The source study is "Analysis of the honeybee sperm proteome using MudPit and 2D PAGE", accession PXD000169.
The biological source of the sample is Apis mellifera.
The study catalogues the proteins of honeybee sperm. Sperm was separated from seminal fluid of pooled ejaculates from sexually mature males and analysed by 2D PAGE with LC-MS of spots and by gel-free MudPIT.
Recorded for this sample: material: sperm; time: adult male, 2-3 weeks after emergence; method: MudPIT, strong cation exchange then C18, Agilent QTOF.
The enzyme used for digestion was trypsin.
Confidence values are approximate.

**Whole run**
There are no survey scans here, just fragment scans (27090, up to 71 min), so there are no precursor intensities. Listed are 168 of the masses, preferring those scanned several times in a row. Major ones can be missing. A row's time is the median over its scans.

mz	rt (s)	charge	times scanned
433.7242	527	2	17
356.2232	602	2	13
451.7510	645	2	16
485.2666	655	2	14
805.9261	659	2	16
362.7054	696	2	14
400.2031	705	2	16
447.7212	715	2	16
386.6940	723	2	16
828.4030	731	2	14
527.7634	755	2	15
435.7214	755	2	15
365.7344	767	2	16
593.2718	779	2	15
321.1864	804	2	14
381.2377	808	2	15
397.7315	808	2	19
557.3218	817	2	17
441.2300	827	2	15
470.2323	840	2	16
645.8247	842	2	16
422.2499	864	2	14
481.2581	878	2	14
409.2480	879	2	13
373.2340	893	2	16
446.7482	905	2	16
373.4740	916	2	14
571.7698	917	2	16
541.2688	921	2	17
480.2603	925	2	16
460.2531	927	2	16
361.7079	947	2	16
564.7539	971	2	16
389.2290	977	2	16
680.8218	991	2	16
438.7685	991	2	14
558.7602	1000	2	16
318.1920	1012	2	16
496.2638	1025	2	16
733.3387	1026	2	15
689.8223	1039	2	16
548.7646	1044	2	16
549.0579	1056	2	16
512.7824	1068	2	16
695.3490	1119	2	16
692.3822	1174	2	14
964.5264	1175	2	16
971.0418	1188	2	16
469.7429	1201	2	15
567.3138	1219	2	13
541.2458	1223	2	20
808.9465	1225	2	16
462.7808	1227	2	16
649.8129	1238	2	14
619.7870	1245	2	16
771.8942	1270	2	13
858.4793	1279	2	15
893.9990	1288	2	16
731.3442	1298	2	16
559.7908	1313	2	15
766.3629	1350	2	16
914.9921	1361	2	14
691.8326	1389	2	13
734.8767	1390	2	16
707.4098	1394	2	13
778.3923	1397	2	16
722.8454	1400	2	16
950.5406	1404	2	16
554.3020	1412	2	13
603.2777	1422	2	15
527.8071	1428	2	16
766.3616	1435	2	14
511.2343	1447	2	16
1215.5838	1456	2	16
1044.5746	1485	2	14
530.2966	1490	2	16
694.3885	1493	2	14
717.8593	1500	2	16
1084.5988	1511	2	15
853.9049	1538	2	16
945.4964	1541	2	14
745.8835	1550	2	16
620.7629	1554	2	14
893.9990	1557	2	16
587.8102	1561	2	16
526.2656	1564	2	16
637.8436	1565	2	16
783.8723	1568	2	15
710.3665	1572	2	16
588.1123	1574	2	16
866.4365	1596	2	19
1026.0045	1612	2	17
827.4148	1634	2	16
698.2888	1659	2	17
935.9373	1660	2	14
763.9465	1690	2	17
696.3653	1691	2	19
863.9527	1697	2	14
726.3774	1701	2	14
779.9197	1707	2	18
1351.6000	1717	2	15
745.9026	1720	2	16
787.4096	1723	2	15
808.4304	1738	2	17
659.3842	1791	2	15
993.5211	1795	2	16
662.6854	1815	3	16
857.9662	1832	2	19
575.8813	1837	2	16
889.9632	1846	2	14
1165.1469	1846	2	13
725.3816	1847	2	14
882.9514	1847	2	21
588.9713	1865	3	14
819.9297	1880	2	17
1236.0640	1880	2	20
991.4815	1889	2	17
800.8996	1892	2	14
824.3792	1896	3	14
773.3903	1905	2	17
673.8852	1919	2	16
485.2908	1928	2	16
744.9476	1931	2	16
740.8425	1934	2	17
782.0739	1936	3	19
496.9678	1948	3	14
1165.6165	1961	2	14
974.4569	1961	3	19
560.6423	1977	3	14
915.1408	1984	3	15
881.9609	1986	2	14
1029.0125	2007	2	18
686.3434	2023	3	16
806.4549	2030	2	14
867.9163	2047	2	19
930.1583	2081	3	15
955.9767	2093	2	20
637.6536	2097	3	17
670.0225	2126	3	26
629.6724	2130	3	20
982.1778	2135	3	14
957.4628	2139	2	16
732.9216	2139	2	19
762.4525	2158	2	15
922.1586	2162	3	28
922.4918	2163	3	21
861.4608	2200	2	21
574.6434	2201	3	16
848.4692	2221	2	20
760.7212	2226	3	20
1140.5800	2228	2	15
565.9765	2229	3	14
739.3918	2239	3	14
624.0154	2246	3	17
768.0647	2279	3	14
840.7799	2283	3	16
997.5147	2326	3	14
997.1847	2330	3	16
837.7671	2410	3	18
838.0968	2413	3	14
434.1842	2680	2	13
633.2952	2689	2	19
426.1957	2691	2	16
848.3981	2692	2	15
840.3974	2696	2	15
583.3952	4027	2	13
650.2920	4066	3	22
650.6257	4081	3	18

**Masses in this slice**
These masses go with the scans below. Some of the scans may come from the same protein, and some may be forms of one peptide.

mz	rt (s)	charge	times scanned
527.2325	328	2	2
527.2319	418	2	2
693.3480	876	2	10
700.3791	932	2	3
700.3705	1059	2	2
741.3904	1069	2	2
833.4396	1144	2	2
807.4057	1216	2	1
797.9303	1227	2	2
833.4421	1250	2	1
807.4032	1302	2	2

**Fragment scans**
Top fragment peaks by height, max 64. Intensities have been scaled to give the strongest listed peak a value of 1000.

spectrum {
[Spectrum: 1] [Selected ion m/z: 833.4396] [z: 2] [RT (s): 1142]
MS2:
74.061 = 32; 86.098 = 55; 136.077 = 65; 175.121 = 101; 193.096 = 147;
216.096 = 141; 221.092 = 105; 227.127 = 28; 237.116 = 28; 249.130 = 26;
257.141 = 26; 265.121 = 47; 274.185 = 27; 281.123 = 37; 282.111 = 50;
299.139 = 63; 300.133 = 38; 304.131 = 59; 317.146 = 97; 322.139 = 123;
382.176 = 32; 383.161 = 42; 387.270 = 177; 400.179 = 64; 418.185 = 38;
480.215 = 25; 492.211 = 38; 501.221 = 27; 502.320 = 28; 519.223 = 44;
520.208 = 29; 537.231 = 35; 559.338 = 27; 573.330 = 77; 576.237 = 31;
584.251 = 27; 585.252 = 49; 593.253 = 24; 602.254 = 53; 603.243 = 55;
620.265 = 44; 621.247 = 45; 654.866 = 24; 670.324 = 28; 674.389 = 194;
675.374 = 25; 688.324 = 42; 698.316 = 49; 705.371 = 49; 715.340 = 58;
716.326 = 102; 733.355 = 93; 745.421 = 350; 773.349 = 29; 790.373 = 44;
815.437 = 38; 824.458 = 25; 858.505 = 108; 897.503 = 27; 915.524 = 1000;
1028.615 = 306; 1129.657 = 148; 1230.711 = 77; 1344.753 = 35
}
Annotation: y1 +R 175.121 | y2 +V 274.185 | y3 +I 387.270 | y5 +AD 573.330 | y6 +T 674.389 | y7 +A 745.421 | y8 +L 858.505 | y9 +G 915.524 | y10 +I 1028.615 | y11 +T 1129.657 | y12 +T 1230.711 | y13 +N 1344.753 | b2 +GY 221.092 | b3 +T 322.139 | b5 +NT 537.231 | y9-H2O 897.503 | b3-H2O 304.131 | b5-H2O 519.223 | b5-NH3 520.208 | b6-H2O 620.265 | b6-NH3 621.247 | b7-H2O 733.355 | b8-H2O 790.373 | a2 193.096 | int. TN 216.096 | int. YT 265.121 | int. TNT-H2O 299.139 | int. TNT 317.146 | int. YTNT 480.215 | Imm-T 74.061 | Imm-L/I 86.098 | Imm-Y 136.077
ID: GYTNTTIGLATADIVR [99%]

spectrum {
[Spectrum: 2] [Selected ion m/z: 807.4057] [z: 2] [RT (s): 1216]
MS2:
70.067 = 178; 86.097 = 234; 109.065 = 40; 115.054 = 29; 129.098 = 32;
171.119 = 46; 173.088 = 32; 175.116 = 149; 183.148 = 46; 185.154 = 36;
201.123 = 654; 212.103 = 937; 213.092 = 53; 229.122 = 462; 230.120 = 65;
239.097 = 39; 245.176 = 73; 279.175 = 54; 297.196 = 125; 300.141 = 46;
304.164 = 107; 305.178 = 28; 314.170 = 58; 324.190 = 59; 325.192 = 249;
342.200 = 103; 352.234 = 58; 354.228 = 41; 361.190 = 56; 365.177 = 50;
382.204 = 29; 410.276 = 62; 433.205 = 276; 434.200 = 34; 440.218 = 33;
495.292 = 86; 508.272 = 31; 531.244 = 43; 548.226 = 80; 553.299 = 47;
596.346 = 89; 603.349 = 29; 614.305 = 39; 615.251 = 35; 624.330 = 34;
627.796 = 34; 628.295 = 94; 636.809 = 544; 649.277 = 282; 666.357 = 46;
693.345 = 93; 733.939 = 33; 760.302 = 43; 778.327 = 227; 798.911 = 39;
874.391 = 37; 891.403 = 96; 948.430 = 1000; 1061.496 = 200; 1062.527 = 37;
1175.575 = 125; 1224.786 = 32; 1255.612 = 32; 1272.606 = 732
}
Annotation: y1 +R 175.116 | y2 +E 304.164 | y3 +E 433.205 | y4 +D 548.226 | y5 +T 649.277 | y6 +E 778.327 | y7 +L 891.403 | y8 +G 948.430 | y9 +I 1061.496 | y9^2 531.244 | y10 +N 1175.575 | y11 +P 1272.606 | y11^2 636.809 | y12^2 +L 693.345 | b2 +DI 229.122 | b3 +L 342.200 | b5 +PN 553.299 | b6 +I 666.357 | y6-H2O 760.302 | y7-NH3 874.391 | y11-NH3 1255.612 | y11-H2O^2 627.796 | y11-NH3^2 628.295 | b3-H2O 324.190 | a2 201.123 | precursor-NH3^2 798.911 | int. PN 212.103 | int. LPN 325.192 | int. PNIG 382.204 | int. PNIGL 495.292 | int. PNIGLE 624.330 | Imm-P 70.067 | Imm-L/I 86.097
ID: DILPNIGLETDEER [99%]

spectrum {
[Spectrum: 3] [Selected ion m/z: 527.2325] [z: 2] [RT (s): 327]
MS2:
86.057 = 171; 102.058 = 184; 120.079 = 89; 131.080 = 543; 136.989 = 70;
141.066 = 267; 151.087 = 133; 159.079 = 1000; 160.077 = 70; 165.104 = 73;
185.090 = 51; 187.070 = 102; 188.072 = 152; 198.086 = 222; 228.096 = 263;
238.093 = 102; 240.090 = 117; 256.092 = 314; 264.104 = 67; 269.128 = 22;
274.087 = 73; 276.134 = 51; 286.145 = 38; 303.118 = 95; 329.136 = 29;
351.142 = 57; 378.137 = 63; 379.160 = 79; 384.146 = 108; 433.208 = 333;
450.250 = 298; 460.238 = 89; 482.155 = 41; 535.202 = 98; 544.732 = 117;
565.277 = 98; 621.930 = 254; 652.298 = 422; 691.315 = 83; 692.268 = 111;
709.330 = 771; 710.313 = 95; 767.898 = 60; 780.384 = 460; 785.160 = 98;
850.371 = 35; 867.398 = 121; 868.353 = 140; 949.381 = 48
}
Annotation: y3 +FQR 450.250 | y4 +D 565.277 | y5 +S 652.298 | y6 +G 709.330 | y7 +A 780.384 | y8 +S 867.398 | b2 +DA 187.070 | y2-NH3 286.145 | y6-H2O 691.315 | y8-NH3 850.371 | b3-H2O 256.092 | b5-H2O 384.146 | a2 159.079 | int. FQ 276.134 | Imm-F 120.079
ID: DASAGSDFQR [99%]

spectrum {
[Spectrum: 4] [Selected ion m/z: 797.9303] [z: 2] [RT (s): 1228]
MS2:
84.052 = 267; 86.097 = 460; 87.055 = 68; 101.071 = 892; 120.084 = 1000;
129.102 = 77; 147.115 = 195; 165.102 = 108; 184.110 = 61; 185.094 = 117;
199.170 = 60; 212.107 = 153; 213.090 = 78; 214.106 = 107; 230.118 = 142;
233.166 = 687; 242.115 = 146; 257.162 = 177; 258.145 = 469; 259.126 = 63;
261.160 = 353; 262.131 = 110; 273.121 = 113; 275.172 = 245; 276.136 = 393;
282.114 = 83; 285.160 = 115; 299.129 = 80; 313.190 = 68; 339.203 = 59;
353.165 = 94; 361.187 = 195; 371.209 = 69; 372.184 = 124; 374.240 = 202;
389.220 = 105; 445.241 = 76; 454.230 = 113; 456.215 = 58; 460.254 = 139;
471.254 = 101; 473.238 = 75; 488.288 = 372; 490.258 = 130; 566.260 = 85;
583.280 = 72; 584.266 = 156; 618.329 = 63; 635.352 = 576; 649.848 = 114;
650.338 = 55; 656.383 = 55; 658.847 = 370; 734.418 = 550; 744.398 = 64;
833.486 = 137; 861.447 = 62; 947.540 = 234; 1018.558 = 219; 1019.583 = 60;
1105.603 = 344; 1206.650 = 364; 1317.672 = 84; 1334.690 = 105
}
Annotation: y1 +K 147.115 | y2 +Q 275.172 | y3 +V 374.240 | y4 +N 488.288 | y5 +F 635.352 | y6 +V 734.418 | y7 +V 833.486 | y8 +N 947.540 | y9 +A 1018.558 | y10 +S 1105.603 | y11 +T 1206.650 | y12 +Q 1334.690 | b2 +LF 261.160 | b3 +Q 389.220 | b4 +T 490.258 | b8 861.447 | y1-H2O 129.102 | y2-H2O 257.162 | y2-NH3 258.145 | y4-NH3 471.254 | y5-NH3 618.329 | y12-NH3 1317.672 | y12-H2O^2 658.847 | b3-H2O 371.209 | b3-NH3 372.184 | b4-NH3 473.238 | a2 233.166 | int. QT-H2O 212.107 | int. QT 230.118 | int. SAN 273.121 | int. FQ 276.136 | int. ANV 285.160 | int. NVV 313.190 | int. VFN 361.187 | int. NVVF 460.254 | Imm-L/I 86.097 | Imm-N 87.055 | Imm-Q 101.071 | Imm-F 120.084
ID: LFQTSANVVFNVQK [99%]

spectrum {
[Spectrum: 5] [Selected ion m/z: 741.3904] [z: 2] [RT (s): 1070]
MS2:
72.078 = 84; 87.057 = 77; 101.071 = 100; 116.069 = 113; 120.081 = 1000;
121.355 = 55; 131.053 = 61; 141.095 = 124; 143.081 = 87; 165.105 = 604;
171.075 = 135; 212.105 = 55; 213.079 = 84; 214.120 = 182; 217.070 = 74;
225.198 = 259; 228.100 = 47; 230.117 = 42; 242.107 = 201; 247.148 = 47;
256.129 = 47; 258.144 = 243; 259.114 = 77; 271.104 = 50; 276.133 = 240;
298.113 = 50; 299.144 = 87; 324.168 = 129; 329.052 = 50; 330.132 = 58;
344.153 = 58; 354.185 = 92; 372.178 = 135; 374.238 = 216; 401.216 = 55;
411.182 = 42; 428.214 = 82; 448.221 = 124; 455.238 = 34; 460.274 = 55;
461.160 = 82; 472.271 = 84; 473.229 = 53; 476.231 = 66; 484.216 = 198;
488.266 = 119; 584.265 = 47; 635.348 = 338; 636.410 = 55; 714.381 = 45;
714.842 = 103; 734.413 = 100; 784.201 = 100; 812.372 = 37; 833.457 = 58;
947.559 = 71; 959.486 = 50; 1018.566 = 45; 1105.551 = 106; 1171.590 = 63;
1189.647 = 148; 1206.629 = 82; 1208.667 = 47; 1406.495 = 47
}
Against scan 4, this peptide measures about 113.08 Da lighter. The peaks in common include scan 4's y3, y5, y6, y9 and y11. Shifted by that mass: scan 4's b3 to 276.133 (b2 here).
Annotation: y3 +VQK 374.238 | y5 +FN 635.348 | y6 +V 734.413 | y9 +ANV 1018.566 | y11 +TS 1206.629 | b2 +FQ 276.133 | y2-NH3 258.144 | b2-NH3 259.114 | Imm-V 72.078 | Imm-N 87.057 | Imm-Q 101.071 | Imm-F 120.081
ID: FQTSANVVFNVQK [99%]

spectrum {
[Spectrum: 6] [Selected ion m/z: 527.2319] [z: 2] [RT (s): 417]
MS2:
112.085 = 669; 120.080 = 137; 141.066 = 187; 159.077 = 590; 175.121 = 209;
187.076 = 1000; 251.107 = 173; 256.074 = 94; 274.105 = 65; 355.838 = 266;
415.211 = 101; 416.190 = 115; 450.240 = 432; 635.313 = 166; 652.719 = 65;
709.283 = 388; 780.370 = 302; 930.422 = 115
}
Annotation: y1 +R 175.121 | y7 780.370 | b2 +DA 187.076 | b3 +S 274.105 | a2 159.077 | Imm-F 120.080
ID: DASAGSDFQR [90%]

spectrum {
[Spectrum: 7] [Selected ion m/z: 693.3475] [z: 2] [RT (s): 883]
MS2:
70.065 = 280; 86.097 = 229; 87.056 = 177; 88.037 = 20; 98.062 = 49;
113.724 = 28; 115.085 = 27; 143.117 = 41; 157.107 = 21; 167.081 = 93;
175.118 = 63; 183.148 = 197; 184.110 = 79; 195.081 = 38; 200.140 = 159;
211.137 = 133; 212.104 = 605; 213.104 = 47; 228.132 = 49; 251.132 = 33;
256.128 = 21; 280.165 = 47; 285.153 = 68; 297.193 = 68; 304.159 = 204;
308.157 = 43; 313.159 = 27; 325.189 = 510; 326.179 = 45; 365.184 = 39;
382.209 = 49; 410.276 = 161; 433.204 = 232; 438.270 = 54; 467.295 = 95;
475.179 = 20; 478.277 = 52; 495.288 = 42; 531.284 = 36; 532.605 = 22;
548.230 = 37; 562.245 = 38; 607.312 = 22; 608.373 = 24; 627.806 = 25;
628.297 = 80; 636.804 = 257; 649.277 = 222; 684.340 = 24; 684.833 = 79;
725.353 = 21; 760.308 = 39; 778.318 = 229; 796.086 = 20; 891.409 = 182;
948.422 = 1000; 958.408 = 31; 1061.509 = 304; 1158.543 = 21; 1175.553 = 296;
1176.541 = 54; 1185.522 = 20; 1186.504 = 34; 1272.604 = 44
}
Relative to scan 2, this peptide measures about 228.12 Da lighter. The peaks in common include scan 2's y5, y6, y7, y8, y9, y10, y11 and y11^2. Moved by the same mass: that scan's b5 to 325.189 (b3 here).
Annotation: y1 +R 175.118 | y2 +E 304.159 | y3 +E 433.204 | y4 +D 548.230 | y5 +T 649.277 | y6 +E 778.318 | y7 +L 891.409 | y8 +G 948.422 | y9 +I 1061.509 | y10 +N 1175.553 | y11 +P 1272.604 | y11^2 636.804 | b3 +LPN 325.189 | b4 +I 438.270 | b5 +G 495.288 | b6 +L 608.373 | y1-H2O 157.107 | y6-H2O 760.308 | y11-H2O^2 627.806 | y11-NH3^2 628.297 | b3-NH3 308.157 | a2 183.148 | a3 297.193 | a4 410.276 | a5 467.295 | precursor-H2O^2 684.340 | precursor-NH3^2 684.833 | int. PN-CO 184.110 | int. NI-CO 200.140 | int. PN 212.104 | int. NI 228.132 | int. NIG 285.153 | int. PNIG 382.209 | Imm-P 70.065 | Imm-L/I 86.097 | Imm-N 87.056 | Imm-D 88.037 | int. PN M+1 213.104 | y10 M+1 1176.541
ID: LPNIGLETDEER [99%]

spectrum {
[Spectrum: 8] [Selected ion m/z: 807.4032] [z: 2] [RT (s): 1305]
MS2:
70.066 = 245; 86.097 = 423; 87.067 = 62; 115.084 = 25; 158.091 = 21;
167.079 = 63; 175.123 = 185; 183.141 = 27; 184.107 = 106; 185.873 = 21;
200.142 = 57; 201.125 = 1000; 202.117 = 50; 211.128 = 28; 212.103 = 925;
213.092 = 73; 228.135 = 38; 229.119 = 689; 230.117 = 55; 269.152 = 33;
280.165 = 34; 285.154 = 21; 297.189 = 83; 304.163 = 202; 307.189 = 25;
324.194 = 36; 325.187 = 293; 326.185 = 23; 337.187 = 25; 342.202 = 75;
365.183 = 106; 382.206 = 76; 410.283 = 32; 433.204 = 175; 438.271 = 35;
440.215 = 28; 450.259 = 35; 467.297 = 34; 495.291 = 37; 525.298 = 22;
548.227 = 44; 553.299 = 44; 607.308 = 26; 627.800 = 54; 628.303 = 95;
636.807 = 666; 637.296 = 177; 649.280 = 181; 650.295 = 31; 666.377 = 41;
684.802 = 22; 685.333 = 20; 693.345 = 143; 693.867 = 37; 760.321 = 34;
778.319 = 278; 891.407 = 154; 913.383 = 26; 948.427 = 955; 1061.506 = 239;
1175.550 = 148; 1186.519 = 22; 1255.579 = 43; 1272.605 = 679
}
The same precursor as scan 2. Recurring here: scan 2's y6, y7, y8, y9, y10, y11, y11^2 and y12^2.
Annotation: y1 +R 175.123 | y2 +E 304.163 | y3 +E 433.204 | y4 +D 548.227 | y5 +T 649.280 | y6 +E 778.319 | y7 +L 891.407 | y8 +G 948.427 | y9 +I 1061.506 | y10 +N 1175.550 | y11 +P 1272.605 | y11^2 636.807 | y12^2 +L 693.345 | b2 +DI 229.119 | b3 +L 342.202 | b5 +PN 553.299 | b6 +I 666.377 | y1-NH3 158.091 | y6-H2O 760.321 | y11-NH3 1255.579 | y11-H2O^2 627.800 | y11-NH3^2 628.303 | b3-H2O 324.194 | a2 201.125 | a5 525.298 | int. PN-CO 184.107 | int. NI-CO 200.142 | int. PN 212.103 | int. NI 228.135 | int. NIG 285.154 | int. LPN 325.187 | int. PNIG 382.206 | int. ILPN 438.271 | int. PNIGL 495.291 | Imm-P 70.066 | Imm-L/I 86.097 | int. LPN M+1 326.185
ID: DILPNIGLETDEER [99%]

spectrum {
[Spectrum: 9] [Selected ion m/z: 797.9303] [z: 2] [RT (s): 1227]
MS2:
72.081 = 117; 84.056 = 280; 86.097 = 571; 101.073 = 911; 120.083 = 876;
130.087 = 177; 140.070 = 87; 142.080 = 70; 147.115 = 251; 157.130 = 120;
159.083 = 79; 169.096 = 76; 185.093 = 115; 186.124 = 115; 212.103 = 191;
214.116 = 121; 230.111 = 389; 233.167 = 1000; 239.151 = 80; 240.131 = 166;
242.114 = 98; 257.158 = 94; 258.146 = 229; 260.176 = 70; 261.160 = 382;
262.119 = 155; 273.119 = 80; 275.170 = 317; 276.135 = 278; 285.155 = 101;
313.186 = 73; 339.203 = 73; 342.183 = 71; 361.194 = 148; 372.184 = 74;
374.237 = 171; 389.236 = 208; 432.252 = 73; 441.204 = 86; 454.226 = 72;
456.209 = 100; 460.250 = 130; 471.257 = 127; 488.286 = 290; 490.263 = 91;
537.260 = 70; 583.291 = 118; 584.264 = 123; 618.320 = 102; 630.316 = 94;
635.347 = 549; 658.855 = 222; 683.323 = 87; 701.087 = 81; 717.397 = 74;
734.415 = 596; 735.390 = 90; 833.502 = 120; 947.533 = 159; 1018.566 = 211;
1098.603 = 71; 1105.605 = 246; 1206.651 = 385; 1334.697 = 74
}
Same precursor as scan 4 and at about the same time. Recurring here: scan 4's y5, y6, y7, y8, y9, y10, y11 and y12.
Annotation: y1 +K 147.115 | y2 +Q 275.170 | y3 +V 374.237 | y4 +N 488.286 | y5 +F 635.347 | y6 +V 734.415 | y7 +V 833.502 | y8 +N 947.533 | y9 +A 1018.566 | y10 +S 1105.605 | y11 +T 1206.651 | y12 +Q 1334.697 | b2 +LF 261.160 | b4 +QT 490.263 | y1-NH3 130.087 | y2-H2O 257.158 | y2-NH3 258.146 | y4-NH3 471.257 | y5-NH3 618.320 | y6-NH3 717.397 | y12-H2O^2 658.855 | b3-NH3 372.184 | b6-H2O 630.316 | a2 233.167 | int. NV-CO 186.124 | int. QT-H2O 212.103 | int. NV 214.116 | int. QT 230.111 | int. FN 262.119 | int. SAN 273.119 | int. FQ 276.135 | int. ANV 285.155 | int. NVV 313.186 | int. NVQ 342.183 | int. NVVF 460.250 | Imm-V 72.081 | Imm-L/I 86.097 | Imm-Q 101.073 | Imm-F 120.083
ID: LFQTSANVVFNVQK [99%]

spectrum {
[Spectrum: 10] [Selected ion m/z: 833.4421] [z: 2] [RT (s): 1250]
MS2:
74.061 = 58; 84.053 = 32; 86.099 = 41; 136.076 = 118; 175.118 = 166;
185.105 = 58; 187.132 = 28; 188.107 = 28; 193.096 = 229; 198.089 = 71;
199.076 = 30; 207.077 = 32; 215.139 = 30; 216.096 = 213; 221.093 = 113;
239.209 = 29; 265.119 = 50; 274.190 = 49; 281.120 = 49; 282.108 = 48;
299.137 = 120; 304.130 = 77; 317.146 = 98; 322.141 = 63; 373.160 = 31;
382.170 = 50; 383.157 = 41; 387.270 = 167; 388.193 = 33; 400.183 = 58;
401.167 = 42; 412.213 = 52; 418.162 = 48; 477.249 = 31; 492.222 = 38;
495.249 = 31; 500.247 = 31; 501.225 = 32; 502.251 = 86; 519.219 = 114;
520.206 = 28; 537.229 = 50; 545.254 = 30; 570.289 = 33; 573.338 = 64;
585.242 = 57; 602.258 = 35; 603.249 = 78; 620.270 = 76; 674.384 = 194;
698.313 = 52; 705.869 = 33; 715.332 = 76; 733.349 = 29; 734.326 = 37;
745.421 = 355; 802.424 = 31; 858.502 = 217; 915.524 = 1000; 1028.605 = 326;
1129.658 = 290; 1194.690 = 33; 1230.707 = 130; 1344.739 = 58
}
The same precursor as scan 1, but 2 min later. Shared peaks include that scan's y6, y7, y8, y9, y10, y11, y12 and y13.
Annotation: y1 +R 175.118 | y2 +V 274.190 | y3 +I 387.270 | y5 +AD 573.338 | y6 +T 674.384 | y7 +A 745.421 | y8 +L 858.502 | y9 +G 915.524 | y10 +I 1028.605 | y11 +T 1129.658 | y12 +T 1230.707 | y13 +N 1344.739 | b2 +GY 221.093 | b3 +T 322.141 | b5 +NT 537.229 | b3-H2O 304.130 | b5-H2O 519.219 | b5-NH3 520.206 | b6-H2O 620.270 | b7-H2O 733.349 | b7-NH3 734.326 | a2 193.096 | int. TN-CO 188.107 | int. TN-H2O 198.089 | int. TI 215.139 | int. TN 216.096 | int. YT 265.119 | int. TNT-H2O 299.137 | int. TNT 317.146 | Imm-T 74.061 | Imm-L/I 86.099 | Imm-Y 136.076
ID: GYTNTTIGLATADIVR [99%]

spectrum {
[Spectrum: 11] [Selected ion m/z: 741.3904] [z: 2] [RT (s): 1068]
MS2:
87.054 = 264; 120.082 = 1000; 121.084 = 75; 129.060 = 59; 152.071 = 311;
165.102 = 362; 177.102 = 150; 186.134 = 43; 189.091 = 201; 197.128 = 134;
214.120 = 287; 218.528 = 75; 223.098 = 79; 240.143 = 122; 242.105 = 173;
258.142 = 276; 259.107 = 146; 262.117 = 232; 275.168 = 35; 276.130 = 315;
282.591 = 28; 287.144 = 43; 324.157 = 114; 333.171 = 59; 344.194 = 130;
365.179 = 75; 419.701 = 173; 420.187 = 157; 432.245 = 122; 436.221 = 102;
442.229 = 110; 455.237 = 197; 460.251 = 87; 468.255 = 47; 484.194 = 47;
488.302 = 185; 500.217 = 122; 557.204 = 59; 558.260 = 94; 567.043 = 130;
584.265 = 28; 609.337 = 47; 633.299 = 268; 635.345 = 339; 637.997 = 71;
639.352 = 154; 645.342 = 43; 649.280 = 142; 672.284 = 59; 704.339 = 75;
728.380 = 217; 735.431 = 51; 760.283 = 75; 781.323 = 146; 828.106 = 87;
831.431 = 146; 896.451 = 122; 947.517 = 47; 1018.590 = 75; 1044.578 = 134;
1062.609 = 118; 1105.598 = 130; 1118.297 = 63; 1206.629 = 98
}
The same precursor as scan 5 and at about the same time. Shared peaks include that scan's b2, y5 and y11.
Annotation: y2 +QK 275.168 | y5 +FNV 635.345 | y8 +NVV 947.517 | y9 +A 1018.590 | y10 +S 1105.598 | y11 +T 1206.629 | b2 +FQ 276.130 | b6 649.280 | y2-NH3 258.142 | b2-NH3 259.107 | int. NVVF 460.251 | Imm-N 87.054 | Imm-F 120.082 | Imm-F M+1 121.084
ID: FQTSANVVFNVQK [99%]

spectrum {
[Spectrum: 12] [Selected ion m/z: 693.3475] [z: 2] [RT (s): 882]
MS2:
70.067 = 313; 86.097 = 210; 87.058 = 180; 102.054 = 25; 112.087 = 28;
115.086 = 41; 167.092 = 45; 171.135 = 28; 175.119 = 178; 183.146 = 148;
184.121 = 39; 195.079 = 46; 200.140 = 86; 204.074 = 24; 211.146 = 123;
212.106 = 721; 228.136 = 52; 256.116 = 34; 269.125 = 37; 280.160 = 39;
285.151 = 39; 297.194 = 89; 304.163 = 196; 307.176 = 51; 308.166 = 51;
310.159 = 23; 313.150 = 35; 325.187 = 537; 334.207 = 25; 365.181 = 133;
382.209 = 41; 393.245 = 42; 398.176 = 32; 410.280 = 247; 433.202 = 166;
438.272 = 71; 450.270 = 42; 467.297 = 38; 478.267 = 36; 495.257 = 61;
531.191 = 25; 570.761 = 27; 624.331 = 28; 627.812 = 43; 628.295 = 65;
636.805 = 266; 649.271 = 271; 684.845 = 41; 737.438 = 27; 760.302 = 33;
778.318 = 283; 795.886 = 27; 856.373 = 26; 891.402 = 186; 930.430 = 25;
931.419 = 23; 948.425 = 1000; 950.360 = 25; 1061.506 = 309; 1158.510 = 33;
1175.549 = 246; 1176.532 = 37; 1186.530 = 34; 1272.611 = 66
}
Same precursor as scan 7 and at about the same time. Shared peaks include that scan's y5, y6, y7, y8, y9, y10, y11 and y11^2.
Annotation: y1 +R 175.119 | y2 +E 304.163 | y3 +E 433.202 | y5 +TD 649.271 | y6 +E 778.318 | y7 +L 891.402 | y8 +G 948.425 | y9 +I 1061.506 | y10 +N 1175.549 | y11 +P 1272.611 | y11^2 636.805 | b2 +LP 211.146 | b3 +N 325.187 | b4 +I 438.272 | y6-H2O 760.302 | y8-H2O 930.430 | y10-NH3 1158.510 | y11-NH3^2 628.295 | b3-H2O 307.176 | b3-NH3 308.166 | b5-NH3 478.267 | a2 183.146 | a3 297.194 | a4 410.280 | precursor-NH3^2 684.845 | int. NI-CO 200.140 | int. PN 212.106 | int. NI 228.136 | int. NIG 285.151 | int. PNIG 382.209 | int. PNIGLE 624.331 | Imm-P 70.067 | Imm-L/I 86.097 | Imm-E 102.054 | Imm-R-NH3 112.087 | y8-H2O M+1 931.419
ID: LPNIGLETDEER [99%]

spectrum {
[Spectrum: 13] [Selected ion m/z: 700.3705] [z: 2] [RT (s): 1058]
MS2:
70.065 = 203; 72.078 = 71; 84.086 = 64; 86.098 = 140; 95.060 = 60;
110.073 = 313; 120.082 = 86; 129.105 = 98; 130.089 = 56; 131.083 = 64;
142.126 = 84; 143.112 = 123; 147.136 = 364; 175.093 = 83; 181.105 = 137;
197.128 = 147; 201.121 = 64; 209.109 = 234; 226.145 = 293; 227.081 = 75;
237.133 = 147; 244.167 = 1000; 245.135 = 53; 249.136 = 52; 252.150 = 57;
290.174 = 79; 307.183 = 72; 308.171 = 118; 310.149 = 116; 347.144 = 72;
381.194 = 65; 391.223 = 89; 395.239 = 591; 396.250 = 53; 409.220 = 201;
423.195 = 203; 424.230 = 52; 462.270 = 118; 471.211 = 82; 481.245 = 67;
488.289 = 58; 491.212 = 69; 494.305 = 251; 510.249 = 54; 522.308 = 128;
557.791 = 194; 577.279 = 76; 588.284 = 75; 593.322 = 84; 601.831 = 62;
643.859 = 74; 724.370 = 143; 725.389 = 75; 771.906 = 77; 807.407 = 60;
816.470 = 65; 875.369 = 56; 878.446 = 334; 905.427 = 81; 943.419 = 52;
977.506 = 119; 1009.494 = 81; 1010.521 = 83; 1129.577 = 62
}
Annotation: y2 +PK 244.167 | y3 +F 391.223 | y4 +A 462.270 | y5 +D 577.279 | y7 +MV 807.407 | y8 +A 878.446 | y9 +V 977.506 | y10^2 +H 557.791 | b5 522.308 | b6 +A 593.322 | b7 +M 724.370 | b10 +VDA 1009.494 | y1-H2O 129.105 | y1-NH3 130.089 | b2-H2O 197.128 | a5 494.305 | int. HV 237.133 | int. AHV 308.171 | int. TAH 310.149 | int. TAHV 409.220 | Imm-P 70.065 | Imm-V 72.078 | Imm-L/I 86.098 | Imm-H 110.073 | Imm-F 120.082
ID: ITAHVAMVDAFPK [99%]

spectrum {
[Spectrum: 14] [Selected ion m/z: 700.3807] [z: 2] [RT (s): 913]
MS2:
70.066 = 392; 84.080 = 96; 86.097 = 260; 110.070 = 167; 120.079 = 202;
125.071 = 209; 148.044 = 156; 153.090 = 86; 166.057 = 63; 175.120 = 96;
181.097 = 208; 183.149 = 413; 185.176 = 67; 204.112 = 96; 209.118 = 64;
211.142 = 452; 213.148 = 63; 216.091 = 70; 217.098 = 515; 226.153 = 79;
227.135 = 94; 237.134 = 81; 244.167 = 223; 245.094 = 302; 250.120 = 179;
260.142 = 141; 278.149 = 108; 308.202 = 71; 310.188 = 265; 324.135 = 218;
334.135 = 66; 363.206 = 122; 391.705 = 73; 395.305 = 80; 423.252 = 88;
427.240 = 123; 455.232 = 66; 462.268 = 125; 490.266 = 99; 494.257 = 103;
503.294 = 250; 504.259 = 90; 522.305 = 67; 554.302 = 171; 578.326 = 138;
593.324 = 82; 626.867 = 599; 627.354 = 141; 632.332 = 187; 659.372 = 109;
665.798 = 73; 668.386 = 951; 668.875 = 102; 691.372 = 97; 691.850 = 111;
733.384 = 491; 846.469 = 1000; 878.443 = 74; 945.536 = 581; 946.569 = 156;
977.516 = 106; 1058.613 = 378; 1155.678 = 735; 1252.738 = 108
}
Same precursor as scan 13, but 2 min earlier. Recurring here: that scan's b5, y2, y4, y8 and y9.
Annotation: y2 +PK 244.167 | y4 +AF 462.268 | y8 878.443 | y9 +V 977.516 | b5 522.305 | y2-H2O 226.153 | y2-NH3 227.135 | precursor-H2O^2 691.372 | precursor-NH3^2 691.850 | Imm-P 70.066 | Imm-K-NH3 84.080 | Imm-L/I 86.097 | Imm-H 110.070 | Imm-F 120.079
ID: ITAHVAMVDAFPK [90%]

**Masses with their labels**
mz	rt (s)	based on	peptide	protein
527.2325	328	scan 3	DASAGSDFQR	L-lactate dehydrogenase (A0A7M7MKW7)
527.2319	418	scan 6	DASAGSDFQR	L-lactate dehydrogenase (A0A7M7MKW7)
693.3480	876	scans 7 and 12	LPNIGLETDEER	L-lactate dehydrogenase (A0A7M7MKW7)
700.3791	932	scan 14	ITAHVAMVDAFPK	L-lactate dehydrogenase (A0A7M7MKW7)
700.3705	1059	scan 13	ITAHVAMVDAFPK	L-lactate dehydrogenase (A0A7M7MKW7)
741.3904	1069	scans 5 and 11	FQTSANVVFNVQK	L-lactate dehydrogenase (A0A7M7MKW7)
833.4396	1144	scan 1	GYTNTTIGLATADIVR	L-lactate dehydrogenase (A0A7M7MKW7)
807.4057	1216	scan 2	DILPNIGLETDEER	L-lactate dehydrogenase (A0A7M7MKW7)
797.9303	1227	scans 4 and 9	LFQTSANVVFNVQK	L-lactate dehydrogenase (A0A7M7MKW7)
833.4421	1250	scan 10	GYTNTTIGLATADIVR	L-lactate dehydrogenase (A0A7M7MKW7)
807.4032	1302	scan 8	DILPNIGLETDEER	L-lactate dehydrogenase (A0A7M7MKW7)

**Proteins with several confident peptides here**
- Scans 1, 2, 3, 4, 5, 6, 7, 8, 9, 10, 11, 12, 13 and 14: 7 peptides of L-lactate dehydrogenase (LOC411187, A0A7M7MKW7). These scans cover residues 62-71, 126-138, 295-308, 328-343 and 397-410 of its 415 residues.